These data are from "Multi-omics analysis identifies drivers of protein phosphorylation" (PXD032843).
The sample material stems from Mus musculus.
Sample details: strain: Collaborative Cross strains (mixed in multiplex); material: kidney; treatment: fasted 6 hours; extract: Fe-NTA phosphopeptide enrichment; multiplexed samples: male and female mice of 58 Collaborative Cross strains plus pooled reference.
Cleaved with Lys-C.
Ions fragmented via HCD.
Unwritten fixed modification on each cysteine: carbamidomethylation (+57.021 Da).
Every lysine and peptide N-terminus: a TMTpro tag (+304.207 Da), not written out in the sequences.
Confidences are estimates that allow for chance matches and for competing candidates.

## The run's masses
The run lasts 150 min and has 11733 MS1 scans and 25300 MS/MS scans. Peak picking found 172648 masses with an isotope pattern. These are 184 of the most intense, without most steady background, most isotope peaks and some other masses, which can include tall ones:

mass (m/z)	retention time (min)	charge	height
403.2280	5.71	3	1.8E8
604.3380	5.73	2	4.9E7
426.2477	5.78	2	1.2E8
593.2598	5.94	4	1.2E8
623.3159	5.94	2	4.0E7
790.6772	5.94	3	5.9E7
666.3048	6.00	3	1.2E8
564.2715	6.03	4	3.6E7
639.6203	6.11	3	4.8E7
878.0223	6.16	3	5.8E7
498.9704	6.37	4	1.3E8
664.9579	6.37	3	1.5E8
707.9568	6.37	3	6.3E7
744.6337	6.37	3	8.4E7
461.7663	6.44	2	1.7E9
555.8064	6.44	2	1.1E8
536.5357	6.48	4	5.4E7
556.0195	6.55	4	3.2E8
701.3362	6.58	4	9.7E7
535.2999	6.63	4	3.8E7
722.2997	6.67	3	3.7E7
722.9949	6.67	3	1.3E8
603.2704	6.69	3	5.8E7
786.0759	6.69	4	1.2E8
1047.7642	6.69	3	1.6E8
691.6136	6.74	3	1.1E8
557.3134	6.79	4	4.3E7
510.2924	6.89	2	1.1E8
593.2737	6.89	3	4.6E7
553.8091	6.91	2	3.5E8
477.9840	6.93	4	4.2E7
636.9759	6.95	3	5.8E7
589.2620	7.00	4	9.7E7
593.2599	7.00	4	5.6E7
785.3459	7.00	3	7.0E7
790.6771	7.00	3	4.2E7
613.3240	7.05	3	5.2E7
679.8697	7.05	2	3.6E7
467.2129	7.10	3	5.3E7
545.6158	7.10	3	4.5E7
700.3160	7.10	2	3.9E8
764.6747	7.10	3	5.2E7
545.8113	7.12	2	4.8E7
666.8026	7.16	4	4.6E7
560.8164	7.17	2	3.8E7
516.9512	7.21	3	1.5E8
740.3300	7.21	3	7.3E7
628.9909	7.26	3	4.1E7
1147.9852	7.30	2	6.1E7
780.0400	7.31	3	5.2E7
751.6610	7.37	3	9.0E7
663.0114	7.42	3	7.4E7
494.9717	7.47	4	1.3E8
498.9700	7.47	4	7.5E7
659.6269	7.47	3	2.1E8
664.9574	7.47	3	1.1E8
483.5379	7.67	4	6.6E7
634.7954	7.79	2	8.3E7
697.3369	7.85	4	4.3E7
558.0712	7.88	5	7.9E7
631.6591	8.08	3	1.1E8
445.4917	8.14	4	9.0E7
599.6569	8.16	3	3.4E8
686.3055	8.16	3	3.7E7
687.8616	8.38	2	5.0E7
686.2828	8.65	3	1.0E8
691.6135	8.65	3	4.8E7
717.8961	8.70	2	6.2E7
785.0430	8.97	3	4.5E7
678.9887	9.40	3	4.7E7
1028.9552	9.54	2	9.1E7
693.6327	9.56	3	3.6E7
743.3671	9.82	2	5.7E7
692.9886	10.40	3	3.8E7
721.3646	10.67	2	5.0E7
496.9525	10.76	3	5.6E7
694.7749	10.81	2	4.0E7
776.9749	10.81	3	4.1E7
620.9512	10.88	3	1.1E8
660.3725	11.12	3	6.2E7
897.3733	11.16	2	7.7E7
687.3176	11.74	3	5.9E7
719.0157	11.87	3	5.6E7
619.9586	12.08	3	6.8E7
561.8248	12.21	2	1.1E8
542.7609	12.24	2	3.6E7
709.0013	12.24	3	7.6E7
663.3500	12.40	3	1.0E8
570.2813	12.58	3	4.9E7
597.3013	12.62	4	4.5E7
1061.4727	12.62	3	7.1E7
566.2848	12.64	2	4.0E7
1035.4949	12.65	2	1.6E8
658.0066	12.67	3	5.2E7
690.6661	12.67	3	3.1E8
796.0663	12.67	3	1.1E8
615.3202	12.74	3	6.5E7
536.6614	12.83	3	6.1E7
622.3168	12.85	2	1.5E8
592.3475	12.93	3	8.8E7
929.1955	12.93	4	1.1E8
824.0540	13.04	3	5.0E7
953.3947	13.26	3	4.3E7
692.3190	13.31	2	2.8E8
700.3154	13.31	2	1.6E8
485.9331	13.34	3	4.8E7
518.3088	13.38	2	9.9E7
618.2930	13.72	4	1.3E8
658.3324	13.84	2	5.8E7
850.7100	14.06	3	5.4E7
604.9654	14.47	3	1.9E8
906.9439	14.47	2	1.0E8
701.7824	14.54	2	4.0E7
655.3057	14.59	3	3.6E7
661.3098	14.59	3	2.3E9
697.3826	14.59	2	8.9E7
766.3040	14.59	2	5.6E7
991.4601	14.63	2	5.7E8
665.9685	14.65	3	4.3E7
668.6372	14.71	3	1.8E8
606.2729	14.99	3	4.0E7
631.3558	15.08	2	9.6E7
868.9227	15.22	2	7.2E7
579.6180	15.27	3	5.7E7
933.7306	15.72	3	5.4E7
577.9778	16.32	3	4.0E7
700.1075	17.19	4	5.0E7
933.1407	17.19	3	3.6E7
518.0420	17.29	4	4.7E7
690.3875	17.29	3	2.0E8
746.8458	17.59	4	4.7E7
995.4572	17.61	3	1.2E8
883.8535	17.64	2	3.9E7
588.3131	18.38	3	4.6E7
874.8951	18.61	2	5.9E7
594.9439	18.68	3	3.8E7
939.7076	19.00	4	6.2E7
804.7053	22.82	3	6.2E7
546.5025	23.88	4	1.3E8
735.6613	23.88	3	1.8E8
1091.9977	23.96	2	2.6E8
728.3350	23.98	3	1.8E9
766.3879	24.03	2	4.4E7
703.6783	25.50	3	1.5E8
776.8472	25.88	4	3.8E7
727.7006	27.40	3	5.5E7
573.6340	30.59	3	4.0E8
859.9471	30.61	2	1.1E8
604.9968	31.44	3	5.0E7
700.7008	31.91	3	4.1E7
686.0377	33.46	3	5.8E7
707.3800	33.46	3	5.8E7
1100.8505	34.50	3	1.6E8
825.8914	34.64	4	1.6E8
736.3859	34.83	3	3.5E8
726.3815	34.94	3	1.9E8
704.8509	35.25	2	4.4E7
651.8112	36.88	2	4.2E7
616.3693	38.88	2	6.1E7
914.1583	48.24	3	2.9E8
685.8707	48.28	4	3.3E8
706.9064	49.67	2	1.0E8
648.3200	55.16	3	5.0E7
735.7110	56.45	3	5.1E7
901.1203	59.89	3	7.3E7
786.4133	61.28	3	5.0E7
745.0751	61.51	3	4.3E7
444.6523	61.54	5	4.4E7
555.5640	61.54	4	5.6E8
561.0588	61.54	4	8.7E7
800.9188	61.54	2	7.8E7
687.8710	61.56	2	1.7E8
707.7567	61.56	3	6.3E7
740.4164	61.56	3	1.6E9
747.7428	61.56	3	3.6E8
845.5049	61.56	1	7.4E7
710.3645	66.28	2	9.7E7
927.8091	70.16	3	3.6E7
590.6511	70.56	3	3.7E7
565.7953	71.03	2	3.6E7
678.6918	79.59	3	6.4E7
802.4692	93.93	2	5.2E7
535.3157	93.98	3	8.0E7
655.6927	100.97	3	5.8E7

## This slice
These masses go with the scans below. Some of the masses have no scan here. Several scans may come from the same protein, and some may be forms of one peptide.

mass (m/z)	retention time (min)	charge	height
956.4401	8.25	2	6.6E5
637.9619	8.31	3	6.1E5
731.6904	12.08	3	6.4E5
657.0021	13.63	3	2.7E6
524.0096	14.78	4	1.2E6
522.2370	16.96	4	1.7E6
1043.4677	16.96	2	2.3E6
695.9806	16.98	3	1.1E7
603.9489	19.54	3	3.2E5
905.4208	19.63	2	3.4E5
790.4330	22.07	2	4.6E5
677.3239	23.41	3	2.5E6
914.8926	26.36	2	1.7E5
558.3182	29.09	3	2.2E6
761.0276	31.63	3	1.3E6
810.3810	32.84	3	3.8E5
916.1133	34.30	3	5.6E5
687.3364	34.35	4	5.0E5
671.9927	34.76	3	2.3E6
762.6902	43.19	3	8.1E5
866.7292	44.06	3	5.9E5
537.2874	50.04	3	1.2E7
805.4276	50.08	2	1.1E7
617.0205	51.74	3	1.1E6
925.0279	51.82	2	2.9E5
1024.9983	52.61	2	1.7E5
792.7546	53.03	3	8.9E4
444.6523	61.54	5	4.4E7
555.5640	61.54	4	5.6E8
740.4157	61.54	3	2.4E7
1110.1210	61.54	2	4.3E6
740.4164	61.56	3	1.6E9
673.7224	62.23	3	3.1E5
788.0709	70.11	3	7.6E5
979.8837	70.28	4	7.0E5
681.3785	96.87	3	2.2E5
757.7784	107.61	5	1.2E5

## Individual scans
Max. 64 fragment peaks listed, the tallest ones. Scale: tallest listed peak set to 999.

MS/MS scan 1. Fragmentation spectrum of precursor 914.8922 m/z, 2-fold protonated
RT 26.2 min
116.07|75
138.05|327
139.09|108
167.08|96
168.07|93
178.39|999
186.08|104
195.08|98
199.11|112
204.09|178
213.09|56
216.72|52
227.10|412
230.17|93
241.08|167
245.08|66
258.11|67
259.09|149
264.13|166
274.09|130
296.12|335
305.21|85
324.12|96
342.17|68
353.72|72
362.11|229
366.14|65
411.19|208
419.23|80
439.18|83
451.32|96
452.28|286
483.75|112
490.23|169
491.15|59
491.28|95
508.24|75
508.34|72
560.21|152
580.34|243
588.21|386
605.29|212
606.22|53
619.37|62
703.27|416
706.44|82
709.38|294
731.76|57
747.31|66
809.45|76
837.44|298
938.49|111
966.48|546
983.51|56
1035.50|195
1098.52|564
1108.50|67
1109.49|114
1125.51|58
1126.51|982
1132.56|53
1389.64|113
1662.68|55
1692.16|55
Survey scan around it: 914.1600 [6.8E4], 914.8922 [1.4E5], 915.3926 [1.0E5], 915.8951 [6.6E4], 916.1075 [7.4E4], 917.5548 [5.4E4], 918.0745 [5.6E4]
Ions assigned: 116.07 = y1+ | 342.17 = y3+ | 606.22 = y5+ | 703.27 = y6+ | 452.28 = b1+ | 580.34 = b2+ | 709.38 = b3+ | 837.44 = b4+ | 966.48 = b5+ | 1126.51 = b6+ | 227.10 = y2-H2O+ | 411.19 = y4-H3PO4+ | 491.15 = y4-H2O+ | 508.24 = y5-H3PO4+ | 588.21 = y5-H2O+ | 605.29 = y6-H3PO4+ | 1108.50 = b6-H2O+ | 1109.49 = b6-NH3+ | 1389.64 = b9-H3PO4+ | 809.45 = a4+ | 938.49 = a5+ | 1098.52 = a6+ | 258.11 = internal QE | 362.11 = internal PPS(+79.97) | 305.21 = cleaved tag
Possible sequences:
#1 FQEQECPPS(+79.97)PEP, almost certain, 99%
From: Ras-related protein R-Ras2 (Rras2, P62071)

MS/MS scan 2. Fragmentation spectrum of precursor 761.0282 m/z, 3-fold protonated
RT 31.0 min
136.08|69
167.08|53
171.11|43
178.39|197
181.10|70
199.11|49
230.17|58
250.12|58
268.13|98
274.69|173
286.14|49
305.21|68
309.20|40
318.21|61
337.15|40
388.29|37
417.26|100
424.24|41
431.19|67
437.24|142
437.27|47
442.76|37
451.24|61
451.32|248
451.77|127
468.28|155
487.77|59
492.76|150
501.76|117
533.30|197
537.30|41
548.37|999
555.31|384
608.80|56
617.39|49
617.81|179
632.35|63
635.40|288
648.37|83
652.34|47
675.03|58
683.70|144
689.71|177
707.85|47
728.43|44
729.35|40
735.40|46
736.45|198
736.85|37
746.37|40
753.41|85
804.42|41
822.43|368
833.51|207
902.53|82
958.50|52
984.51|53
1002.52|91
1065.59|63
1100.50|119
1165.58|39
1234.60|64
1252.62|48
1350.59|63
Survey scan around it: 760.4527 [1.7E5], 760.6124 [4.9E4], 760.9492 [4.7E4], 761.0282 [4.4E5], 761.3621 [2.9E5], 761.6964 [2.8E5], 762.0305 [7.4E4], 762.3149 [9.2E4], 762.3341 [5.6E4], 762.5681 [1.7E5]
Ions assigned: 451.32 = y1+ | 548.37 = y2+ | 274.69 = y2++ | 635.40 = y3+ | 318.21 = y3++ | 736.45 = y4+ | 833.51 = y5+ | 417.26 = y5++ | 468.28 = b1+ | 555.31 = b2+ | 753.41 = b4+ | 617.39 = y3-H2O+ | 309.20 = y3-H2O++ | 902.53 = y6-H3PO4+ | 451.77 = y6-H3PO4++ | 1065.59 = y7-H3PO4+ | 533.30 = y7-H3PO4++ | 632.35 = y9-H3PO4++ | 537.30 = b2-H2O+ | 735.40 = b4-H2O+ | 822.43 = b5-H3PO4+ | 1100.50 = b7-H2O+ | 1350.59 = b9-H3PO4+ | 171.11 = internal PT-CO | 181.10 = internal PT-H2O | 199.11 = internal PT | 268.13 = internal SPT-H2O | 286.14 = internal SPT | 136.08 = Imm-Y | 305.21 = cleaved tag
Possible sequences:
#1 YSPTS(+79.97)PTYS(+79.97)PTSPK, almost certain, 98%
From: DNA-directed RNA polymerase II subunit RPB1 (Polr2a, P08775)

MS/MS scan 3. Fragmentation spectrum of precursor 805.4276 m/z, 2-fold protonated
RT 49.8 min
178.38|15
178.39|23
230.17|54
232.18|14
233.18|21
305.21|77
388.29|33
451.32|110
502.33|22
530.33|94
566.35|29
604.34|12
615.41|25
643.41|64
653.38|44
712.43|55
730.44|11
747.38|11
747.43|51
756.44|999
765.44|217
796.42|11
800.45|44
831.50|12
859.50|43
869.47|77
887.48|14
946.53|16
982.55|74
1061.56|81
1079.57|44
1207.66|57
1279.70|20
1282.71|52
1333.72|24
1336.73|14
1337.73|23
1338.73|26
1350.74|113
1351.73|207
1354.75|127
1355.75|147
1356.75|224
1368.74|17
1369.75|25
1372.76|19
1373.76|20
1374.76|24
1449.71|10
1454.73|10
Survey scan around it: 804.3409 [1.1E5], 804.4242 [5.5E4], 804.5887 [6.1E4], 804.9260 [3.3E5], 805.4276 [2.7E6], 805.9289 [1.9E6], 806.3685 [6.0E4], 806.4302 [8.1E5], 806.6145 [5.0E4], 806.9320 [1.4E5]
Ions assigned: 451.32 = y1+ | 566.35 = y2+ | 653.38 = y3+ | 800.45 = y4+ | 530.33 = b2+ | 643.41 = b3+ | 869.47 = y5-H3PO4+ | 982.55 = y6-H3PO4+ | 712.43 = b4-H3PO4+ | 859.50 = b5-H3PO4+ | 946.53 = b6-H3PO4+ | 1061.56 = b7-H3PO4+ | 502.33 = a2+ | 615.41 = a3+ | 756.44 = precursor-H3PO4++ | 796.42 = precursor-H2O++ | 305.21 = cleaved tag
Possible sequences:
#1 PQLS(+79.97)FSDK, almost certain, 99%
From: Protein kinase C delta type (Prkcd, P28867)

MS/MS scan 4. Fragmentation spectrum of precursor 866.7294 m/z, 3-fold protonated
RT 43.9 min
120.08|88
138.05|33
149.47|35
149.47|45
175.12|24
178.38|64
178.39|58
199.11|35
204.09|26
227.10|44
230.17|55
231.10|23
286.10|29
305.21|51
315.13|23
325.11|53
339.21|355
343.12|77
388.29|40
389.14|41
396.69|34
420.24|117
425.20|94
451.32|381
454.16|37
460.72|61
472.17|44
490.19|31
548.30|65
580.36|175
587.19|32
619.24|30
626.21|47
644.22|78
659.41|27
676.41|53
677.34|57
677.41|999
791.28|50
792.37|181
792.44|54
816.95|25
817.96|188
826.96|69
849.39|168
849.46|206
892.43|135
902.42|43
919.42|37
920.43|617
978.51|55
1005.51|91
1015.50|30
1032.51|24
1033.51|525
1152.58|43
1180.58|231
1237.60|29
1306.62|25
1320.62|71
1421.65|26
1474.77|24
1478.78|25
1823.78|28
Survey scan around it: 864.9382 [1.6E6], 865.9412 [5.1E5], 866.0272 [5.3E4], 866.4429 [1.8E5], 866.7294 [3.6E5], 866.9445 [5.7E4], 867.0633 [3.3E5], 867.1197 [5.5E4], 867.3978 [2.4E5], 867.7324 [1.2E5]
Ions assigned: 451.32 = y1+ | 580.36 = y2+ | 677.41 = y3+ | 339.21 = y3++ | 792.44 = y4+ | 849.46 = y5+ | 978.51 = y6+ | 420.24 = b1+ | 548.30 = b2+ | 677.34 = b3+ | 792.37 = b4+ | 849.39 = b5+ | 920.43 = b6+ | 1033.51 = b7+ | 1180.58 = b8+ | 1237.60 = b9+ | 659.41 = y3-H2O+ | 1320.62 = y10-H3PO4+ | 902.42 = b6-H2O+ | 1015.50 = b7-H2O+ | 1306.62 = b10-H3PO4+ | 1421.65 = b11-H3PO4+ | 1823.78 = b15-H3PO4+ | 892.43 = a6+ | 1005.51 = a7+ | 1152.58 = a8+ | 199.11 = internal PE-CO | 227.10 = internal PE | 231.10 = internal TE | 120.08 = Imm-F | 305.21 = cleaved tag
Possible sequences:
#1 DQEDGALFGS(+79.97)DTEGDPEK, more likely than not, 75%
#2 DQEDGALFGSDT(+79.97)EGDPEK, less likely, 20%
From: Iroquois-class homeodomain protein IRX-1 (Irx1, P81068)

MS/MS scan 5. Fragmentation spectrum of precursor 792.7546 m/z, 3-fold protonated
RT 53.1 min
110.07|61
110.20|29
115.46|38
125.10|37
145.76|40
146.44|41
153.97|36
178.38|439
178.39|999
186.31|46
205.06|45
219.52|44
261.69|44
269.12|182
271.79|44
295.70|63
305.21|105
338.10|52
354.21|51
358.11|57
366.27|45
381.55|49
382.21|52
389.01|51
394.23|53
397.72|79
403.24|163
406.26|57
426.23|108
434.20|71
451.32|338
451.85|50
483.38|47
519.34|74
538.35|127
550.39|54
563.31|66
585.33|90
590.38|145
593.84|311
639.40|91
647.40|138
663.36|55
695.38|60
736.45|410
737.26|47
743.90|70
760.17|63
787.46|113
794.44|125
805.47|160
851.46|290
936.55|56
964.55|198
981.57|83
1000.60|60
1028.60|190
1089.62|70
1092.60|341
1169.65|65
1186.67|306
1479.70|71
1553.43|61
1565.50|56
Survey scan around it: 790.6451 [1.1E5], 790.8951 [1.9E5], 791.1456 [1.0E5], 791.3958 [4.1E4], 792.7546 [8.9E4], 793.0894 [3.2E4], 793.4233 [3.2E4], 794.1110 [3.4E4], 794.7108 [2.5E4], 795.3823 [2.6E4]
Ions assigned: 451.32 = y1+ | 538.35 = y2+ | 639.40 = y3+ | 736.45 = y4+ | 406.26 = b1+ | 519.34 = b2+ | 590.38 = b3+ | 647.40 = b4+ | 794.44 = b5+ | 851.46 = b6+ | 964.55 = b7+ | 1092.60 = b8+ | 805.47 = y5-H3PO4+ | 403.24 = y5-H3PO4++ | 1089.62 = y8-H3PO4+ | 1186.67 = y9-H3PO4+ | 593.84 = y9-H3PO4++ | 787.46 = b6-CH4SO+ | 1028.60 = b8-CH4SO+ | 936.55 = a7+ | 205.06 = internal GM(+15.99) | 269.12 = internal PGN | 382.21 = internal PGNI | 305.21 = cleaved tag
Possible sequences:
#1 TLAGM(+15.99)GLQPGNIS(+79.97)PTSK, almost certain, 99%
From: Protein kinase C eta type (Prkch, P23298)

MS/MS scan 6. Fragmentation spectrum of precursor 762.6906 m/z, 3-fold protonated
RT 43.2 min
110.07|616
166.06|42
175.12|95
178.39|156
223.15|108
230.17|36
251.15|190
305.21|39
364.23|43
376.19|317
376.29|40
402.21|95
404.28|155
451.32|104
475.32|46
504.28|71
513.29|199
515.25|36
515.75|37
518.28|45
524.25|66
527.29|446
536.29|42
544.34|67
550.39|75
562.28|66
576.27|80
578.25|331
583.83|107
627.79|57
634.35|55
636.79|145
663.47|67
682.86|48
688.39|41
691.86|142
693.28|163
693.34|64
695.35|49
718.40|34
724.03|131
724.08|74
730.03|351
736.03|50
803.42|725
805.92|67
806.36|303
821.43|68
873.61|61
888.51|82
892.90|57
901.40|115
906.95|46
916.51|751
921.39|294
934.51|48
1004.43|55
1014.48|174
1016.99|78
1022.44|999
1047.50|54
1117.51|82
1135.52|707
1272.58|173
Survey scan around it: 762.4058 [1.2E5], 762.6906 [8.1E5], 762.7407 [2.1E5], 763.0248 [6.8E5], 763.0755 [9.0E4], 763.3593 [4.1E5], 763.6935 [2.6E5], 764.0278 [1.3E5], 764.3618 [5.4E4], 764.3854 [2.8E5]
Ions assigned: 175.12 = y1+ | 376.19 = y3+ | 578.25 = y5+ | 693.28 = y6+ | 806.36 = y7+ | 921.39 = y8+ | 1022.44 = y9+ | 1135.52 = y10+ | 1272.58 = y11+ | 636.79 = y11++ | 693.34 = y12++ | 404.28 = b1+ | 475.32 = b2+ | 901.40 = b6+ | 1014.48 = b7+ | 576.27 = b8++ | 1004.43 = y9-H2O+ | 1117.51 = y10-H2O+ | 627.79 = y11-H2O++ | 892.90 = y17-H3PO4++ | 544.34 = b3-H3PO4+ | 688.39 = b5-H3PO4+ | 803.42 = b6-H3PO4+ | 916.51 = b7-H3PO4+ | 527.29 = b8-H3PO4++ | 583.83 = b9-H3PO4++ | 634.35 = b10-H3PO4++ | 691.86 = b11-H3PO4++ | 805.92 = b13-H3PO4++ | 906.95 = b15-H3PO4++ | 376.29 = a1+ | 730.03 = precursor-H3PO4+++ | 223.15 = internal LH-CO | 251.15 = internal LH | 364.23 = internal LHL | 110.07 = Imm-H | 305.21 = cleaved tag
Possible sequences:
#1 VAS(+79.97)GSDLHLTDIDSDSNR, more likely than not, 75%
#2 VASGS(+79.97)DLHLTDIDSDSNR, less likely, 25%
From: Unconventional myosin-XVIIIa (Myo18a, Q9JMH9)

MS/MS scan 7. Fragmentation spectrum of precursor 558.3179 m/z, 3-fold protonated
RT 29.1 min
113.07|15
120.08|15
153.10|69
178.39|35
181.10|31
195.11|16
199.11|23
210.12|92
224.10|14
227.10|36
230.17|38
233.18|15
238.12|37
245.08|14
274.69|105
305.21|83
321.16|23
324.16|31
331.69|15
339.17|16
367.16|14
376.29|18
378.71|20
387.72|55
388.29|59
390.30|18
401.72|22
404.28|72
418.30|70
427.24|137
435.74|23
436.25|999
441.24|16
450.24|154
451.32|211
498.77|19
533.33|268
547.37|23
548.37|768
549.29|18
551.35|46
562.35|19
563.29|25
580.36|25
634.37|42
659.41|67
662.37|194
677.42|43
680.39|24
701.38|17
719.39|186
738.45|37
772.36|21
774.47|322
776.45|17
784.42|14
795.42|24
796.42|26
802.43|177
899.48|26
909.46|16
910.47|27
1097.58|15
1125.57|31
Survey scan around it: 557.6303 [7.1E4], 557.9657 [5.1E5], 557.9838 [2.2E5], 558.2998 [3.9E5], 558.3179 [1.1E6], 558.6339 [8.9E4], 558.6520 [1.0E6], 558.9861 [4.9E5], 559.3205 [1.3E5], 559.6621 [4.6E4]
Ions assigned: no assignments
Possible sequences: no peptide assigned

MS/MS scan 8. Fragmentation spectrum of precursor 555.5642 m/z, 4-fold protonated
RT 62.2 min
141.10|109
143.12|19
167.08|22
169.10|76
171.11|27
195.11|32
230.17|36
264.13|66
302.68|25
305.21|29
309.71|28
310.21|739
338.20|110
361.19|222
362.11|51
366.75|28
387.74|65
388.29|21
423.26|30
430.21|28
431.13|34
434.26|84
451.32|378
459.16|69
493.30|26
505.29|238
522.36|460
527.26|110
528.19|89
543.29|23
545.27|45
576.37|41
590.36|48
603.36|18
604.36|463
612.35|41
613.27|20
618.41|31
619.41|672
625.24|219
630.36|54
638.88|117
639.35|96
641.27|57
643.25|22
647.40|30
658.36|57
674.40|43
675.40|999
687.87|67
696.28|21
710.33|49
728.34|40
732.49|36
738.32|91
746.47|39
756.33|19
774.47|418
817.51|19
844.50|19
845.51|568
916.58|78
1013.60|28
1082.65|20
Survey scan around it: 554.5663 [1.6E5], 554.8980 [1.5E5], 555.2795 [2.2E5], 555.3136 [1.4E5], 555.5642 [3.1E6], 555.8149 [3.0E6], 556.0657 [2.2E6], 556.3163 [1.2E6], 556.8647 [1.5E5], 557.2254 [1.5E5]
Ions assigned: 451.32 = y1+ | 522.36 = y2+ | 619.41 = y3+ | 310.21 = y3++ | 732.49 = y4+ | 366.75 = y4++ | 916.58 = y6+ | 639.35 = y9++ | 687.87 = y10++ | 434.26 = b1+ | 505.29 = b2+ | 604.36 = b3+ | 675.40 = b4+ | 774.47 = b5+ | 845.51 = b6+ | 493.30 = y7-H3PO4++ | 1082.65 = y8-H3PO4+ | 590.36 = y9-H3PO4++ | 638.88 = y10-H3PO4++ | 674.40 = y11-H3PO4++ | 844.50 = y15-H3PO4++ | 576.37 = a3+ | 647.40 = a4+ | 746.47 = a5+ | 817.51 = a6+ | 141.10 = internal AP-CO | 143.12 = internal AV-CO | 169.10 = internal AP | 171.11 = internal AV | 195.11 = internal PP | 362.11 = internal PPS(+79.97) | 459.16 = internal PPPS(+79.97) | 643.25 = internal PPPS(+79.97)PS | 305.21 = cleaved tag
Possible sequences:
#1 EAVAVAPPPS(+79.97)PSLPAK, highly likely, 95%
From: Low-density lipoprotein receptor-related protein 2 (Lrp2, A2ARV4)

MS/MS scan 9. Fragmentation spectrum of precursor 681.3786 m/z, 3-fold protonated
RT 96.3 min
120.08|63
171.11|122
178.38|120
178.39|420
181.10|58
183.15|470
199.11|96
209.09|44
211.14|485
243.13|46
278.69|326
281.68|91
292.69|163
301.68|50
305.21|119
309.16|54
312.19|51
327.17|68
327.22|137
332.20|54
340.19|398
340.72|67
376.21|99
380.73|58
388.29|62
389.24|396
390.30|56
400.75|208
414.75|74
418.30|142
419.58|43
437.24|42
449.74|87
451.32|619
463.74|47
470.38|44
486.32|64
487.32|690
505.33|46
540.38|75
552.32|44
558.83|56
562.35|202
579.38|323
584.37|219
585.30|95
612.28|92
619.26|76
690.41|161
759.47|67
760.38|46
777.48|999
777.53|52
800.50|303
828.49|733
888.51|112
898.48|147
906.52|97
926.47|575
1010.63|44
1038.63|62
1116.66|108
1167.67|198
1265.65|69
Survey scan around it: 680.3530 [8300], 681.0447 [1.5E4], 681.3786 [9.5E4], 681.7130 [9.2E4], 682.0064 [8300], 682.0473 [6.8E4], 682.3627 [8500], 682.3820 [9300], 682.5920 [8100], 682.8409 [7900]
Ions assigned: 451.32 = y1+ | 579.38 = y2+ | 340.72 = y3++ | 777.48 = y4+ | 389.24 = y4++ | 906.52 = y5+ | 1116.66 = y7+ | 558.83 = y7++ | 418.30 = b1+ | 585.30 = b2+ | 926.47 = b5+ | 1265.65 = b8+ | 562.35 = y2-NH3+ | 281.68 = y2-NH3++ | 332.20 = y3-NH3++ | 759.47 = y4-H2O+ | 380.73 = y4-NH3++ | 888.51 = y5-H2O+ | 487.32 = b2-H3PO4+ | 584.37 = b3-H3PO4+ | 828.49 = b5-H3PO4+ | 1038.63 = b7-H3PO4+ | 1167.67 = b8-H3PO4+ | 390.30 = a1+ | 898.48 = a5+ | 171.11 = internal PT-CO | 181.10 = internal PT-H2O | 183.15 = internal PL-CO | 199.11 = internal PT | 211.14 = internal PL | 243.13 = internal LE | 309.16 = internal PTQ-H2O | 327.17 = internal PTQ | 340.19 = internal PLE | 437.24 = internal PLEP | 552.32 = internal PPFPL | 120.08 = Imm-F | 305.21 = cleaved tag
Possible sequences:
#1 LS(+79.97)PPFPLEPTQK, almost certain, 99%
From: Exophilin-5 (Exph5, Q0VAV2)

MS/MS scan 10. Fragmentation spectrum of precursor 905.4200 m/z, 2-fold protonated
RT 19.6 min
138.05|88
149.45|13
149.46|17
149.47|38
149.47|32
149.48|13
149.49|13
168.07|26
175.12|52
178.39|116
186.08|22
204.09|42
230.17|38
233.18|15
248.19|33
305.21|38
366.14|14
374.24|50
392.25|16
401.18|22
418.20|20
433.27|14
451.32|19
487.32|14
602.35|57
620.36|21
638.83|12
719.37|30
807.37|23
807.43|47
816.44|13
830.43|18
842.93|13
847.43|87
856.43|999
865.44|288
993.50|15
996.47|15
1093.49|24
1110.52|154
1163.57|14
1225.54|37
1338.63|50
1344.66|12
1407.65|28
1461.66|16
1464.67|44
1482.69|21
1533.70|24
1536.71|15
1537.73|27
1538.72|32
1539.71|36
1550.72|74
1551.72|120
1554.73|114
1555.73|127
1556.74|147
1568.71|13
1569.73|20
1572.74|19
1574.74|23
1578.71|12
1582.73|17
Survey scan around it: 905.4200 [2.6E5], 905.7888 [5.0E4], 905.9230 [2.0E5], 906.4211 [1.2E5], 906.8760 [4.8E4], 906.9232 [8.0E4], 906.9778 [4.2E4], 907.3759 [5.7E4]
Ions assigned: 175.12 = y1+ | 418.20 = y3+ | 719.37 = y6+ | 996.47 = y8+ | 1110.52 = y9+ | 1225.54 = y10+ | 1338.63 = y11+ | 401.18 = y3-NH3+ | 1093.49 = y9-NH3+ | 487.32 = b2-H3PO4+ | 602.35 = b3-H3PO4+ | 830.43 = b5-H3PO4+ | 993.50 = b6-H3PO4+ | 856.43 = precursor-H3PO4++ | 305.21 = cleaved tag
Possible sequences:
#1 S(+79.97)LDNNYSTLNER, almost certain, 99%
From: Catenin delta-1 (Ctnnd1, P30999)

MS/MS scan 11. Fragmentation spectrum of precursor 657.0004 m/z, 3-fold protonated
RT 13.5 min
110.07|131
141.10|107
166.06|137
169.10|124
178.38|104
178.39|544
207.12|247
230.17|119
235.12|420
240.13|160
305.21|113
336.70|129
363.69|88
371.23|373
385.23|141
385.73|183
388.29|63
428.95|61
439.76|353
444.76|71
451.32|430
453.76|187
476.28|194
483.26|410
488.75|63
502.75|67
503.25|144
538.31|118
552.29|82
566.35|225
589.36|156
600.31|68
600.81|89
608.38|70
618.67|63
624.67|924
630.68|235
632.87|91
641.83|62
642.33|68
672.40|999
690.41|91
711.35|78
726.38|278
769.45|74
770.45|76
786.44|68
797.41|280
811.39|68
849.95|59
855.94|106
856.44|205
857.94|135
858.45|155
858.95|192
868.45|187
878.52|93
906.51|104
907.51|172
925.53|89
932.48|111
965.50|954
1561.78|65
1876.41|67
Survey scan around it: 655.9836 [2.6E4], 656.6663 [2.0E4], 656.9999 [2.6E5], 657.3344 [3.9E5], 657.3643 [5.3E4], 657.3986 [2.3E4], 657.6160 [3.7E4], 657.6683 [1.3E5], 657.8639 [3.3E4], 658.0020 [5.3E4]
Ions assigned: 451.32 = y1+ | 566.35 = y2+ | 726.38 = y3+ | 363.69 = y3++ | 797.41 = y4+ | 868.45 = y5+ | 965.50 = y6+ | 483.26 = y6++ | 600.31 = y8++ | 476.28 = b2+ | 589.36 = b3+ | 502.75 = b6++ | 641.83 = y9-H3PO4++ | 672.40 = b4-H3PO4+ | 769.45 = b5-H3PO4+ | 906.51 = b6-H3PO4+ | 453.76 = b6-H3PO4++ | 141.10 = internal PA-CO | 169.10 = internal PA | 207.12 = internal PH-CO | 235.12 = internal PH | 240.13 = internal PAA | 110.07 = Imm-H | 305.21 = cleaved tag | 600.81 = y8++ isotope | 642.33 = y9-H3PO4++ isotope
Possible sequences:
#1 GNLT(+79.97)PHPAACDK, almost certain, 99%
From: Peregrin (Brpf1, B2RRD7)

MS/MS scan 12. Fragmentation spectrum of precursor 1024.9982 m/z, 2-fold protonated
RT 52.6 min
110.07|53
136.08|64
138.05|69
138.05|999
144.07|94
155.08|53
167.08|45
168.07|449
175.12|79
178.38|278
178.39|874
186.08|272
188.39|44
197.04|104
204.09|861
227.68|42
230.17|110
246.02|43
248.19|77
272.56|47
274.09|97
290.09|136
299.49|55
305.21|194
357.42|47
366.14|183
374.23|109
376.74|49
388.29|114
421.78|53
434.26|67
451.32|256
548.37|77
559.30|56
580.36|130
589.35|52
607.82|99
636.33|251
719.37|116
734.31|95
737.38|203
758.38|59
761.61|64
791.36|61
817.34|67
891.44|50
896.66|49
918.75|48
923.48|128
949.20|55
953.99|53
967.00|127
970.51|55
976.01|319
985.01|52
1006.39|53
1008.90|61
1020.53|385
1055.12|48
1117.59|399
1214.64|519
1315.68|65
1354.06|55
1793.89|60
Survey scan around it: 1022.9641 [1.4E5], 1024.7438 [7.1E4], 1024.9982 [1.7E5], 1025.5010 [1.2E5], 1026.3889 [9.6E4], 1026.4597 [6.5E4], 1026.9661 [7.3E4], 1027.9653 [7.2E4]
Ions assigned: 451.32 = y1+ | 580.36 = y2+ | 923.48 = y5+ | 1020.53 = y6+ | 1117.59 = y7+ | 559.30 = y7++ | 1214.64 = y8+ | 607.82 = y8++ | 1315.68 = y9+ | 734.31 = b3+ | 636.33 = b3-H3PO4+ | 737.38 = b4-H3PO4+ | 817.34 = b4-H2O+ | 976.01 = precursor-H3PO4++ | 305.21 = cleaved tag
Possible sequences:
#1 S(+79.97)FDTPPPPMDEK, almost certain, 99%
From: Phosphoglycerate mutase 2 (Pgam2, O70250)

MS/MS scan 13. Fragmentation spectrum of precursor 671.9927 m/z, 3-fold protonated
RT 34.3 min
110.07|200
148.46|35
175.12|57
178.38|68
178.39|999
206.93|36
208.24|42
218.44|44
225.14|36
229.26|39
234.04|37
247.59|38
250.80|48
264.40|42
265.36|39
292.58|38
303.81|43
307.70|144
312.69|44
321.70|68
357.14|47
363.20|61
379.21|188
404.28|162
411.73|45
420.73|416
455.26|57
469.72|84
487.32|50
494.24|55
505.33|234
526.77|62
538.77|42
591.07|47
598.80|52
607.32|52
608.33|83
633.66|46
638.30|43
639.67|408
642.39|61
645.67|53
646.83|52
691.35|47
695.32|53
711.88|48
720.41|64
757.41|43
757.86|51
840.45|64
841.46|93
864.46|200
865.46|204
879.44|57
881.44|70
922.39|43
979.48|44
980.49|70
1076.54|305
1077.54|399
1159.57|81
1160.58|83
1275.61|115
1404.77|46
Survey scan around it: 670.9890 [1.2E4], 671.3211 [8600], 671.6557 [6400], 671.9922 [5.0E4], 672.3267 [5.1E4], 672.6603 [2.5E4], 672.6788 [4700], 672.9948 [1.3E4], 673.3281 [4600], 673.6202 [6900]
Ions assigned: 175.12 = y1+ | 363.20 = y3+ | 494.24 = y4+ | 607.32 = y5+ | 720.41 = y6+ | 864.46 = y8+ | 979.48 = y9+ | 1076.54 = y10+ | 538.77 = y10++ | 404.28 = b1+ | 505.33 = b2+ | 642.39 = b3+ | 321.70 = b3++ | 757.41 = b4+ | 379.21 = b4++ | 469.72 = b5++ | 1159.57 = y11-H3PO4+ | 487.32 = b2-H2O+ | 312.69 = b3-H2O++ | 840.45 = b5-H3PO4+ | 420.73 = b5-H3PO4++ | 526.77 = b7-H3PO4++ | 598.80 = b9-H3PO4++ | 695.32 = b10-H2O++ | 711.88 = b11-H3PO4++ | 357.14 = internal PDGS | 110.07 = Imm-H | 865.46 = y8+ isotope | 1077.54 = y10+ isotope | 1160.58 = y11-H3PO4+ isotope
Possible sequences:
#1 VTHDT(+79.97)PDGSILMSTR, almost certain, 99%
From: Solute carrier family 22 member 12 (Slc22a12, Q8CFZ5)

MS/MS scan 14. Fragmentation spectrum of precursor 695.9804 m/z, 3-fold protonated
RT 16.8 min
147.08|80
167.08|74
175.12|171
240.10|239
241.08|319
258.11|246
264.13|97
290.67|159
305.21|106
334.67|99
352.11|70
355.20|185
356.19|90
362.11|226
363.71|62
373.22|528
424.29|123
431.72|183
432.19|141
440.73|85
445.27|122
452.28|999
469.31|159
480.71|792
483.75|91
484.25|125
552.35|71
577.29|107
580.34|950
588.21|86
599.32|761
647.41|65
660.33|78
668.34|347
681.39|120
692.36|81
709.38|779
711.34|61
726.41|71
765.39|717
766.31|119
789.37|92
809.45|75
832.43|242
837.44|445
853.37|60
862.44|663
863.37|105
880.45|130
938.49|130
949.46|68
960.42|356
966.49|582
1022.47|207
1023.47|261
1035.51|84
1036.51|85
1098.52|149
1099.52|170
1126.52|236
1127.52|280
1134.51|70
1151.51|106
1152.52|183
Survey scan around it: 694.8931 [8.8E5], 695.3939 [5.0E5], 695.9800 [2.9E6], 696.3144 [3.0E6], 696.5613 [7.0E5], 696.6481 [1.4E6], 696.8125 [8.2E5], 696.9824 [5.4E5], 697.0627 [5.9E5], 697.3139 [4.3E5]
Relative to scan 1, this peptide measures about 257.15 Da heavier. Shared peaks include that scan's b1+, b2+, b3+, b4+, b5+ and b6+. Moved by the same mass: that scan's y1+ to 373.22 (y3+ here), y3+ to 599.32 (y5+ here), y5+ to 863.37 (y7+ here), y6+ to 960.42 (y8+ here).
Ions assigned: 175.12 = y1+ | 373.22 = y3+ | 599.32 = y5+ | 766.31 = y6+ | 863.37 = y7+ | 432.19 = y7++ | 960.42 = y8+ | 480.71 = y8++ | 452.28 = b1+ | 580.34 = b2+ | 709.38 = b3+ | 837.44 = b4+ | 966.49 = b5+ | 1126.52 = b6+ | 356.19 = y3-NH3+ | 484.25 = y4-H2O+ | 668.34 = y6-H3PO4+ | 334.67 = y6-H3PO4++ | 765.39 = y7-H3PO4+ | 862.44 = y8-H3PO4+ | 431.72 = y8-H3PO4++ | 1022.47 = y9-H3PO4+ | 1151.51 = y10-H3PO4+ | 692.36 = b3-NH3+ | 949.46 = b5-NH3+ | 424.29 = a1+ | 552.35 = a2+ | 681.39 = a3+ | 809.45 = a4+ | 938.49 = a5+ | 1098.52 = a6+ | 240.10 = internal QE-H2O | 258.11 = internal QE | 362.11 = internal PPS(+79.97) | 588.21 = internal PPS(+79.97)PE | 305.21 = cleaved tag | 1023.47 = y9-H3PO4+ isotope | 1099.52 = a6+ isotope | 1127.52 = b6+ isotope
Possible sequences:
#1 FQEQECPPS(+79.97)PEPTR, almost certain, 99%
From: Ras-related protein R-Ras2 (Rras2, P62071)

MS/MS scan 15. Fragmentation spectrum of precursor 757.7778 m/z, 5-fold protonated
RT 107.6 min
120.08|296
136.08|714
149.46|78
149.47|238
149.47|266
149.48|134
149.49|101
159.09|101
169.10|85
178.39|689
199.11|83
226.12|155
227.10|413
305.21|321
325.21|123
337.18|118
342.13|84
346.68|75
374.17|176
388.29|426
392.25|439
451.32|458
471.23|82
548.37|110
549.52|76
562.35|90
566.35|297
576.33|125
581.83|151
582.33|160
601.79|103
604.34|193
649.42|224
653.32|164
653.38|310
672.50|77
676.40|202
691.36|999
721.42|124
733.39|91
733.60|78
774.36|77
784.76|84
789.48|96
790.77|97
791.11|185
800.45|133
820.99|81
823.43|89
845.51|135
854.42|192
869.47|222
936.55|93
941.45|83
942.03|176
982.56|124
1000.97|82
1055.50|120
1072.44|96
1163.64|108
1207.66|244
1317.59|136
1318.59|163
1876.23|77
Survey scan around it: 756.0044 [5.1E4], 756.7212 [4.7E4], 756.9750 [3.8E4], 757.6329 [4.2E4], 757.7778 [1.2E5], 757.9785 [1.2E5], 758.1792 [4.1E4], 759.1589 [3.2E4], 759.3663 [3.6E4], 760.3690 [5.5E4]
Ions assigned: 451.32 = y1+ | 566.35 = y2+ | 653.38 = y3+ | 800.45 = y4+ | 653.32 = y8++ | 869.47 = y9++ | 392.25 = b1+ | 576.33 = b3+ | 691.36 = b4+ | 854.42 = b5+ | 941.45 = b6+ | 1055.50 = b7+ | 1317.59 = b9+ | 982.56 = y6-H3PO4+ | 1207.66 = y8-H3PO4+ | 604.34 = y8-H3PO4++ | 942.03 = y11-H3PO4++ | 199.11 = internal PE-CO | 226.12 = internal PQ | 227.10 = internal PE | 342.13 = internal DPE | 374.17 = internal PEF | 562.35 = internal EK | 676.40 = internal NEK | 789.48 = internal LNEK | 120.08 = Imm-F | 136.08 = Imm-Y | 305.21 = cleaved tag | 1318.59 = b9+ isotope
Possible sequences:
#1 SPSDYSNFDPEFLNEKPQLS(+79.97)FSDK via the M+1 peak, almost certain, 99%
From: Protein kinase C delta type (Prkcd, P28867)

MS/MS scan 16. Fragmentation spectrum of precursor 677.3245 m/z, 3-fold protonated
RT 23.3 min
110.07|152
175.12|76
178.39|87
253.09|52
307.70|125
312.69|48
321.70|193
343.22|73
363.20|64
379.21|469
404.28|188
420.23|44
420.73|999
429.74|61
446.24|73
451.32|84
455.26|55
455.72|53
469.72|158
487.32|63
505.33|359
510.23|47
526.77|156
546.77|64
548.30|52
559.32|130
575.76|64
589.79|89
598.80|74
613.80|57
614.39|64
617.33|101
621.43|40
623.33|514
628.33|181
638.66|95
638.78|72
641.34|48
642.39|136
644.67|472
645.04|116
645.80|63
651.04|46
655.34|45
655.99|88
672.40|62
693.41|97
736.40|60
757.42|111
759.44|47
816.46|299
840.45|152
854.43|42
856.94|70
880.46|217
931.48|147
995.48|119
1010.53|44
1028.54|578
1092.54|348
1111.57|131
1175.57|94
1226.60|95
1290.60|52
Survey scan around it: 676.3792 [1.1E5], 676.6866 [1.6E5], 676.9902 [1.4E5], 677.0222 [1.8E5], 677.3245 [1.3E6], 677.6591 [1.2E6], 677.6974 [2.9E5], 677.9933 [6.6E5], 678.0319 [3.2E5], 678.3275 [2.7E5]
Relative to scan 13, the neutral mass is about 16.00 Da heavier. The peaks in common include that scan's b2+, b3+, b3++, b4+, b4++, b5++, y1+ and y3+. Shifted by that mass: that scan's y4+ to 510.23, y6+ to 736.40, y8+ to 880.46, y9+ to 995.48, y10+ to 1092.54.
Ions assigned: 175.12 = y1+ | 363.20 = y3+ | 510.23 = y4+ | 736.40 = y6+ | 880.46 = y8+ | 995.48 = y9+ | 1092.54 = y10+ | 546.77 = y10++ | 404.28 = b1+ | 505.33 = b2+ | 642.39 = b3+ | 321.70 = b3++ | 757.42 = b4+ | 379.21 = b4++ | 469.72 = b5++ | 575.76 = b7++ | 446.24 = y4-CH4SO+ | 559.32 = y5-CH4SO+ | 672.40 = y6-CH4SO+ | 759.44 = y7-CH4SO+ | 816.46 = y8-CH4SO+ | 931.48 = y9-CH4SO+ | 1028.54 = y10-CH4SO+ | 1175.57 = y11-H3PO4+ | 1290.60 = y12-H3PO4+ | 645.80 = y12-H3PO4++ | 487.32 = b2-H2O+ | 312.69 = b3-H2O++ | 840.45 = b5-H3PO4+ | 420.73 = b5-H3PO4++ | 526.77 = b7-H3PO4++ | 598.80 = b9-H3PO4++ | 638.78 = b9-H2O++ | 655.34 = b10-H3PO4++ | 614.39 = a3+ | 644.67 = precursor-H3PO4+++ | 655.99 = precursor-CH4SO+++ | 253.09 = internal HD | 110.07 = Imm-H
Possible sequences:
#1 VTHDT(+79.97)PDGSILM(+15.99)STR, almost certain, 99%
From: Solute carrier family 22 member 12 (Slc22a12, Q8CFZ5)

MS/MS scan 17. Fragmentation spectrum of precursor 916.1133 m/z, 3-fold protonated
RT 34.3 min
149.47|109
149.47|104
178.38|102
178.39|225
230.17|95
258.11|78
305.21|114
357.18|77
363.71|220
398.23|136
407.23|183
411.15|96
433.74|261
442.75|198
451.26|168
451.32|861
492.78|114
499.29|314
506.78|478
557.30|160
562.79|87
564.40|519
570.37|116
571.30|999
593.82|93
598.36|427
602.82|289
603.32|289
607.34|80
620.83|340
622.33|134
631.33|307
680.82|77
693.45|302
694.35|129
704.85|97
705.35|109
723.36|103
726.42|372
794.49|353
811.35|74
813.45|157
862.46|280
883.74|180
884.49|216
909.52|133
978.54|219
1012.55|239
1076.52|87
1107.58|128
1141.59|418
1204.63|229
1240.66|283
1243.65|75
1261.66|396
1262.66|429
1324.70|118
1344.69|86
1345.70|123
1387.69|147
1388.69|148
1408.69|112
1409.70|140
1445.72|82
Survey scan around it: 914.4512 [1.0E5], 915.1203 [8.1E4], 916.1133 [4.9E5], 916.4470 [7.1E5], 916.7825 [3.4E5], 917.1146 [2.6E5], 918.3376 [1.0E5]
Ions assigned: 451.32 = y1+ | 564.40 = y2+ | 693.45 = y3+ | 794.49 = y4+ | 909.52 = y5+ | 1076.52 = y6+ | 499.29 = b2+ | 598.36 = b3+ | 726.42 = b4+ | 363.71 = b4++ | 813.45 = b5+ | 407.23 = b5++ | 884.49 = b6+ | 442.75 = b6++ | 1012.55 = b7+ | 506.78 = b7++ | 1141.59 = b8+ | 571.30 = b8++ | 1240.66 = b9+ | 620.83 = b9++ | 1387.69 = b10+ | 694.35 = b10++ | 978.54 = y6-H3PO4+ | 1107.58 = y7-H3PO4+ | 1204.63 = y8-H3PO4+ | 602.82 = y8-H3PO4++ | 1261.66 = y9-H3PO4+ | 631.33 = y9-H3PO4++ | 1408.69 = y10-H3PO4+ | 704.85 = y10-H3PO4++ | 398.23 = b5-H2O++ | 433.74 = b6-H2O++ | 562.79 = b8-NH3++ | 570.37 = a3+ | 258.11 = internal QE | 357.18 = internal QEV | 305.21 = cleaved tag | 603.32 = y8-H3PO4++ isotope | 705.35 = y10-H3PO4++ isotope | 1262.66 = y9-H3PO4+ isotope | 1388.69 = b10+ isotope | 1409.70 = y10-H3PO4+ isotope
Possible sequences:
#1 GHVQSAQEVM(+15.99)GPES(+79.97)DTELK, almost certain, 99%
From: Nuclear receptor coactivator 7 (Ncoa7, Q6DFV7)

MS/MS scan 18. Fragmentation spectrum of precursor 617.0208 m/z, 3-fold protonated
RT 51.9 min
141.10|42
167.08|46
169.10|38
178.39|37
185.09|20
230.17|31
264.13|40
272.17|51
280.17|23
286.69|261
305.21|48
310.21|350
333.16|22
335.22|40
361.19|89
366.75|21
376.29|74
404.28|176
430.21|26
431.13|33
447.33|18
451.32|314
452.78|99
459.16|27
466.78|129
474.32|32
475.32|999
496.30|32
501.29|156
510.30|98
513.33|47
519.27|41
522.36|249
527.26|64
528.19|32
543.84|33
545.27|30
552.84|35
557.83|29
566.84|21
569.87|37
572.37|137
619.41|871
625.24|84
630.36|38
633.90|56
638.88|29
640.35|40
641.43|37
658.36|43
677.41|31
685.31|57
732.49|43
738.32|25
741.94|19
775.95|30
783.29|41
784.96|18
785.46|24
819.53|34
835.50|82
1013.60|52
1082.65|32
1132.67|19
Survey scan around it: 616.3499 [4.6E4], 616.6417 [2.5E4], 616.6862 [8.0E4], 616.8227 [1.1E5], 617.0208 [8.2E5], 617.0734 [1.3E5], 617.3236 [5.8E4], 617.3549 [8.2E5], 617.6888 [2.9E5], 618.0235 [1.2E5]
Against scan 8, the neutral mass is about 370.19 Da lighter. Shared peaks include that scan's y1+, y2+, y3+, y3++, y4+ and y4++. Moved by the same mass: that scan's b5+ to 404.28 (b1+ here), b6+ to 475.32 (b2+ here).
Ions assigned: 451.32 = y1+ | 522.36 = y2+ | 619.41 = y3+ | 310.21 = y3++ | 732.49 = y4+ | 366.75 = y4++ | 819.53 = y5+ | 404.28 = b1+ | 475.32 = b2+ | 572.37 = b3+ | 1082.65 = y8-H3PO4+ | 638.88 = y10-H3PO4++ | 835.50 = b6-H3PO4+ | 1132.67 = b9-H3PO4+ | 376.29 = a1+ | 447.33 = a2+ | 141.10 = internal AP-CO | 167.08 = internal PS-H2O | 169.10 = internal AP | 185.09 = internal PS | 459.16 = internal PPPS(+79.97) | 305.21 = cleaved tag
Possible sequences:
#1 VAPPPS(+79.97)PSLPAK, almost certain, 98%
From: Low-density lipoprotein receptor-related protein 2 (Lrp2, A2ARV4)

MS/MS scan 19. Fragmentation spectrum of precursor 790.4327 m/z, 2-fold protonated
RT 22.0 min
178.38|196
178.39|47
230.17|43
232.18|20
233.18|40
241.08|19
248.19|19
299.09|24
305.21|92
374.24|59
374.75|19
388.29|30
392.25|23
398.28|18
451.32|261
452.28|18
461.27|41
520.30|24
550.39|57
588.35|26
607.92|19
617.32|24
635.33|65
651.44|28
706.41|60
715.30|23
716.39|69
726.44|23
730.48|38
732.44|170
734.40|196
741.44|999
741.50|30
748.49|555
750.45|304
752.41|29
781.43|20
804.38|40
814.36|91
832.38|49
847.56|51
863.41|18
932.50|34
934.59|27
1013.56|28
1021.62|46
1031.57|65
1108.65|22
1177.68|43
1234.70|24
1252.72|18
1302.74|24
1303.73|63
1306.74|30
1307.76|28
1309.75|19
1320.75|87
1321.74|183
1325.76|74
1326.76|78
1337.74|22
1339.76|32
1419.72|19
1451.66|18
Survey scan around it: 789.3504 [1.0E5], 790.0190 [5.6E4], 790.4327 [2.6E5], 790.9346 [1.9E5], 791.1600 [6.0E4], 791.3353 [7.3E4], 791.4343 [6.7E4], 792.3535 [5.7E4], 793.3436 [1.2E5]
Ions assigned: 451.32 = y1+ | 550.39 = y2+ | 651.44 = y3+ | 748.49 = y4+ | 374.75 = y4++ | 847.56 = y5+ | 934.59 = y6+ | 1021.62 = y7+ | 1108.65 = y8+ | 832.38 = b5+ | 730.48 = y4-H2O+ | 461.27 = b2-H3PO4+ | 635.33 = b4-H3PO4+ | 715.30 = b4-H2O+ | 734.40 = b5-H3PO4+ | 814.36 = b5-H2O+ | 932.50 = b7-H3PO4+ | 1031.57 = b8-H3PO4+ | 804.38 = a5+ | 741.44 = precursor-H3PO4++ | 781.43 = precursor-H2O++ | 305.21 = cleaved tag
Possible sequences:
#1 S(+79.97)SSSVPTVK, about even, 60%
#2 SS(+79.97)SSVPTVK, about even, 40%
From: Methylmalonate-semialdehyde/malonate-semialdehyde dehydrogenase [acylating], mitochondrial (Aldh6a1, Q9EQ20)

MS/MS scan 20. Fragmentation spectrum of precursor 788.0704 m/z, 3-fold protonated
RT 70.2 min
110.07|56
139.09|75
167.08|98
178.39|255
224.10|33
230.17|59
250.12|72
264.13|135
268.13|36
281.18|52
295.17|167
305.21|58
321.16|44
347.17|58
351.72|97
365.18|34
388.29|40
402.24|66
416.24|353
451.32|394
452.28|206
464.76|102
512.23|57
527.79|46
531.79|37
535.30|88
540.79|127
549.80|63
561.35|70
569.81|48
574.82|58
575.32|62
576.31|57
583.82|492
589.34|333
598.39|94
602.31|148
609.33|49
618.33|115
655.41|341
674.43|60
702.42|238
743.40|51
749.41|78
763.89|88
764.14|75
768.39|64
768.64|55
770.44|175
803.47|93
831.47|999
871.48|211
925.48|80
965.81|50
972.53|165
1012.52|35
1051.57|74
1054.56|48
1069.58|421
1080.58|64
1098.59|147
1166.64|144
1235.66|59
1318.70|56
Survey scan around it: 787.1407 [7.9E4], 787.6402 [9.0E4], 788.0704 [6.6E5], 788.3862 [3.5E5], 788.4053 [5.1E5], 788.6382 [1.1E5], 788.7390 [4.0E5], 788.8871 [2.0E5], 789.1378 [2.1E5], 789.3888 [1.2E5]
Ions assigned: 451.32 = y1+ | 598.39 = y2+ | 655.41 = y3+ | 770.44 = y4+ | 871.48 = y5+ | 972.53 = y6+ | 1069.58 = y7+ | 535.30 = y7++ | 1166.64 = y8+ | 583.82 = y8++ | 452.28 = b1+ | 589.34 = b2+ | 295.17 = b2++ | 702.42 = b3+ | 351.72 = b3++ | 831.47 = b4+ | 416.24 = b4++ | 464.76 = b5++ | 1051.57 = y7-H2O+ | 574.82 = y8-H2O++ | 1235.66 = y9-H3PO4+ | 618.33 = y9-H3PO4++ | 1098.59 = b7-H3PO4+ | 549.80 = b7-H3PO4++ | 561.35 = a2+ | 674.43 = a3+ | 803.47 = a4+ | 512.23 = internal PPTTD | 110.07 = Imm-H | 305.21 = cleaved tag | 575.32 = y8-H2O++ isotope
Possible sequences:
#1 FHLEPTS(+79.97)PPTTDGFK, almost certain, 98%
From: Glycogen [starch] synthase, liver (Gys2, Q8VCB3)

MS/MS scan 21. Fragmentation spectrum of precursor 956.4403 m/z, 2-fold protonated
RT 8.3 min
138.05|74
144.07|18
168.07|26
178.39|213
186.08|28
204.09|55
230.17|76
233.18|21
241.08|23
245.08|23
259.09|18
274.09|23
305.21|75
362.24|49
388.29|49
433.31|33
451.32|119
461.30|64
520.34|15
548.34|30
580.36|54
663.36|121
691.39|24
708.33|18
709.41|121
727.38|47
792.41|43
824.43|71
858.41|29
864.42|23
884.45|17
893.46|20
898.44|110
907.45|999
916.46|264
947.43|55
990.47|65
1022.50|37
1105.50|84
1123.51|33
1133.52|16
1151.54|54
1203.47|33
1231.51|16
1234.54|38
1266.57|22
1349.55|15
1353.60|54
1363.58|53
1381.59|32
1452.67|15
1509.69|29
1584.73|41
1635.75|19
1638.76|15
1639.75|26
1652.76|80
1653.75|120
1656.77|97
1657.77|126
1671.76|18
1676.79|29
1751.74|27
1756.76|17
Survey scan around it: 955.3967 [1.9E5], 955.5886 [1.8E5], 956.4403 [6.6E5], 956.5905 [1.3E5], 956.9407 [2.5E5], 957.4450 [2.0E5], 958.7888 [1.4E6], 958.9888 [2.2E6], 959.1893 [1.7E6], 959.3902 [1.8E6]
Ions assigned: 451.32 = y1+ | 580.36 = y2+ | 709.41 = y3+ | 824.43 = y4+ | 362.24 = b1+ | 461.30 = b2+ | 548.34 = b3+ | 663.36 = b4+ | 792.41 = b5+ | 1203.47 = b8+ | 691.39 = y3-H2O+ | 1022.50 = y6-H3PO4+ | 1151.54 = y7-H3PO4+ | 1231.51 = y7-H2O+ | 1266.57 = y8-H3PO4+ | 1353.60 = y9-H3PO4+ | 1452.67 = y10-H3PO4+ | 990.47 = b7-H3PO4+ | 1105.50 = b8-H3PO4+ | 1234.54 = b9-H3PO4+ | 1363.58 = b10-H3PO4+ | 433.31 = a2+ | 520.34 = a3+ | 947.43 = precursor-H2O++ | 241.08 = internal EE-H2O | 245.08 = internal DE | 259.09 = internal EE | 305.21 = cleaved tag
Possible sequences:
#1 GVSDEDT(+79.97)DEEK, almost certain, 99%
From: Rab GTPase-activating protein 1 (Rabgap1, A2AWA9)

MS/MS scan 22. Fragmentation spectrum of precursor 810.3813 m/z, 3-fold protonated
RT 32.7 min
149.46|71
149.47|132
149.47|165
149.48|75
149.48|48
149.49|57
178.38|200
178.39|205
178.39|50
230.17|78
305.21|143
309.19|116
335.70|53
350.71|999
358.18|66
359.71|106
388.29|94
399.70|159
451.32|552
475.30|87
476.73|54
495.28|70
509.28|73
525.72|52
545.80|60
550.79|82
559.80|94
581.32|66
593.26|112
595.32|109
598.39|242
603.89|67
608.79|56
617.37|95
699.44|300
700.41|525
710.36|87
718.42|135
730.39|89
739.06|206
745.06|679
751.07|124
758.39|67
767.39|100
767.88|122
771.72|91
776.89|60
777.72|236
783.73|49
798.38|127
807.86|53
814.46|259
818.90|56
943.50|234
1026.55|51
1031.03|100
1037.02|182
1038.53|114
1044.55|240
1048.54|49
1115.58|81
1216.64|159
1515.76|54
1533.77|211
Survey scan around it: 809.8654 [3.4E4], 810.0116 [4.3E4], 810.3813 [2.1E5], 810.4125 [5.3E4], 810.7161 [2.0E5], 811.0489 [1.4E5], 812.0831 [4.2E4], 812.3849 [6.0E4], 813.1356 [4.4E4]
Ions assigned: 451.32 = y1+ | 598.39 = y2+ | 699.44 = y3+ | 814.46 = y4+ | 943.50 = y5+ | 1044.55 = y6+ | 1115.58 = y7+ | 1216.64 = y8+ | 1533.77 = y11+ | 767.39 = y11++ | 358.18 = b3++ | 525.72 = b6++ | 1026.55 = y6-H2O+ | 1515.76 = y11-H2O+ | 758.39 = y11-H2O++ | 617.37 = b3-H3PO4+ | 309.19 = b3-H3PO4++ | 798.38 = b4-H3PO4+ | 399.70 = b4-H3PO4++ | 476.73 = b6-H3PO4++ | 608.79 = b8-H3PO4++ | 777.72 = precursor-H3PO4+++ | 305.21 = cleaved tag
Possible sequences:
#1 RSS(+79.97)T(+79.97)PGYTATEDTFK, about even, 60%
#2 RS(+79.97)ST(+79.97)PGYTATEDTFK, about even, 40%
From: Low-density lipoprotein receptor-related protein 2 (Lrp2, A2ARV4)

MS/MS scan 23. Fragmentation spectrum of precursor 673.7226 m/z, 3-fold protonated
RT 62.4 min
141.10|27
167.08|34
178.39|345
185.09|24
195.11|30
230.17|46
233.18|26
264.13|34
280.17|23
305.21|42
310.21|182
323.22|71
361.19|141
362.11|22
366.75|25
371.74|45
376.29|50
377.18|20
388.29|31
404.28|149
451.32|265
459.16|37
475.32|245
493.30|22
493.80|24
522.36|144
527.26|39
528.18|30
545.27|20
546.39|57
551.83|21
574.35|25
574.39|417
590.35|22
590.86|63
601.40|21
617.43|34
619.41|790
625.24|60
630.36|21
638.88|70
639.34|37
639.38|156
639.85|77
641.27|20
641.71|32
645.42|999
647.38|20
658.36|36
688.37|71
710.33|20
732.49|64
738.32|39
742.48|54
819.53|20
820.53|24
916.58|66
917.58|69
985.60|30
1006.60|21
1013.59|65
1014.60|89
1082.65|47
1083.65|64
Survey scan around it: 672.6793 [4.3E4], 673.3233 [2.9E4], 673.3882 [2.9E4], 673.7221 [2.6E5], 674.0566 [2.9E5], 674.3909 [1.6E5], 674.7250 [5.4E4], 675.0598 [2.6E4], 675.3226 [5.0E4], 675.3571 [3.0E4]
Compared with scan 18, the neutral mass is about 170.11 Da heavier. Recurring here: scan 18's b2+, y1+, y2+, y3+, y3++, y4+, y4++ and y5+. Shifted by that mass: that scan's b3+ to 742.48 (b5+ here).
Ions assigned: 451.32 = y1+ | 522.36 = y2+ | 619.41 = y3+ | 310.21 = y3++ | 732.49 = y4+ | 366.75 = y4++ | 819.53 = y5+ | 916.58 = y6+ | 639.34 = y9++ | 404.28 = b1+ | 475.32 = b2+ | 574.39 = b3+ | 645.42 = b4+ | 742.48 = b5+ | 601.40 = y3-H2O+ | 985.60 = y7-H3PO4+ | 493.30 = y7-H3PO4++ | 1082.65 = y8-H3PO4+ | 590.35 = y9-H3PO4++ | 638.88 = y10-H3PO4++ | 376.29 = a1+ | 546.39 = a3+ | 617.43 = a4+ | 167.08 = internal PS-H2O | 185.09 = internal PS | 195.11 = internal PP | 362.11 = internal PPS(+79.97) | 459.16 = internal PPPS(+79.97) | 305.21 = cleaved tag | 493.80 = y7-H3PO4++ isotope | 917.58 = y6+ isotope
Possible sequences:
#1 VAVAPPPS(+79.97)PSLPAK, almost certain, 99%
From: Low-density lipoprotein receptor-related protein 2 (Lrp2, A2ARV4)

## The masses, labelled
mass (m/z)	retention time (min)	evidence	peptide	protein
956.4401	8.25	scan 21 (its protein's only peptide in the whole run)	GVSDEDT(+79.97)DEEK	Rabgap1 (rests on one peptide)
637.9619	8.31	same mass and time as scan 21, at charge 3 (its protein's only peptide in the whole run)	GVSDEDT(+79.97)DEEK	Rabgap1 (rests on one peptide)
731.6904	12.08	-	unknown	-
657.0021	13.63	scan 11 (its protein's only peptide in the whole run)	GNLT(+79.97)PHPAACDK	Brpf1 (rests on one peptide)
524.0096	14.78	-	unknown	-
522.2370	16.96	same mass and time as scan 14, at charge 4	FQEQECPPS(+79.97)PEPTR	Rras2
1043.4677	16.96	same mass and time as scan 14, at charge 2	FQEQECPPS(+79.97)PEPTR	Rras2
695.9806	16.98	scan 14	FQEQECPPS(+79.97)PEPTR	Rras2
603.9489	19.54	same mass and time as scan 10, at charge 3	S(+79.97)LDNNYSTLNER	Ctnnd1
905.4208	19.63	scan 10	S(+79.97)LDNNYSTLNER	Ctnnd1
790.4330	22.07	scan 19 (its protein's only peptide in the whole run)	S(+79.97)SSSVPTVK (site uncertain)	Aldh6a1 (rests on one peptide)
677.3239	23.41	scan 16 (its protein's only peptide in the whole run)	VTHDT(+79.97)PDGSILM(+15.99)STR	Slc22a12 (rests on one peptide)
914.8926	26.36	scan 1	FQEQECPPS(+79.97)PEP	Rras2
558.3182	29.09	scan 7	unknown	-
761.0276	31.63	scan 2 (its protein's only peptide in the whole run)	YSPTS(+79.97)PTYS(+79.97)PTSPK	Polr2a (rests on one peptide)
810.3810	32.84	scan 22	RSS(+79.97)T(+79.97)PGYTATEDTFK (site uncertain)	Lrp2
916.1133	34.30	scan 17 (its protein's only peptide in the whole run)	GHVQSAQEVM(+15.99)GPES(+79.97)DTELK	Ncoa7 (rests on one peptide)
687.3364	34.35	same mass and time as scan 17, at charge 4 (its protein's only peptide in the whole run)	GHVQSAQEVM(+15.99)GPES(+79.97)DTELK	Ncoa7 (rests on one peptide)
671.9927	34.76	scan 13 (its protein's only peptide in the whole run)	VTHDT(+79.97)PDGSILMSTR	Slc22a12 (rests on one peptide)
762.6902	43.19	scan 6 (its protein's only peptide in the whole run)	VAS(+79.97)GSDLHLTDIDSDSNR (site uncertain)	Myo18a (rests on one peptide)
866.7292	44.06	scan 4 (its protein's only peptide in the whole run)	DQEDGALFGS(+79.97)DTEGDPEK (site uncertain)	Irx1 (rests on one peptide)
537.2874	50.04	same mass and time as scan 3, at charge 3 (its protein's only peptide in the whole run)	PQLS(+79.97)FSDK	Prkcd (rests on one peptide)
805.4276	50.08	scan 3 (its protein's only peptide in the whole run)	PQLS(+79.97)FSDK	Prkcd (rests on one peptide)
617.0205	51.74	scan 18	VAPPPS(+79.97)PSLPAK	Lrp2
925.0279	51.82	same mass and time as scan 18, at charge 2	VAPPPS(+79.97)PSLPAK	Lrp2
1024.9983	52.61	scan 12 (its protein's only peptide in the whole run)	S(+79.97)FDTPPPPMDEK	Pgam2 (rests on one peptide)
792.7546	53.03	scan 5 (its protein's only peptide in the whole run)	TLAGM(+15.99)GLQPGNIS(+79.97)PTSK	Prkch (rests on one peptide)
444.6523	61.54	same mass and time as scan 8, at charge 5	EAVAVAPPPS(+79.97)PSLPAK	Lrp2
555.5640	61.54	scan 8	EAVAVAPPPS(+79.97)PSLPAK	Lrp2
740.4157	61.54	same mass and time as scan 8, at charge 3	EAVAVAPPPS(+79.97)PSLPAK	Lrp2
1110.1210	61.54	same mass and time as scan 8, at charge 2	EAVAVAPPPS(+79.97)PSLPAK	Lrp2
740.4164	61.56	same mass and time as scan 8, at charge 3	EAVAVAPPPS(+79.97)PSLPAK	Lrp2
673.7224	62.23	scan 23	VAVAPPPS(+79.97)PSLPAK	Lrp2
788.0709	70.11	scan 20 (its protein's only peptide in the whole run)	FHLEPTS(+79.97)PPTTDGFK	Gys2 (rests on one peptide)
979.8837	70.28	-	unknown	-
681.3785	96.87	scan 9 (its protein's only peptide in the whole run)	LS(+79.97)PPFPLEPTQK	Exph5 (rests on one peptide)
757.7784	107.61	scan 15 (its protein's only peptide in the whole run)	SPSDYSNFDPEFLNEKPQLS(+79.97)FSDK via the M+1 peak	Prkcd (rests on one peptide)

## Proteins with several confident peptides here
- Scans 1 and 14: 2 peptides of Ras-related protein R-Ras2 (Rras2, P62071). These scans cover residues 178-191 of its 204 residues.
- Scans 3 and 15: 2 peptides of Protein kinase C delta type (Prkcd, P28867). These scans cover residues 624-647 of its 674 residues.
- Scans 8, 18, 22 and 23: 4 peptides of Low-density lipoprotein receptor-related protein 2 (Lrp2, A2ARV4). These scans cover residues 4615-4630 and 4634-4648 of its 4660 residues.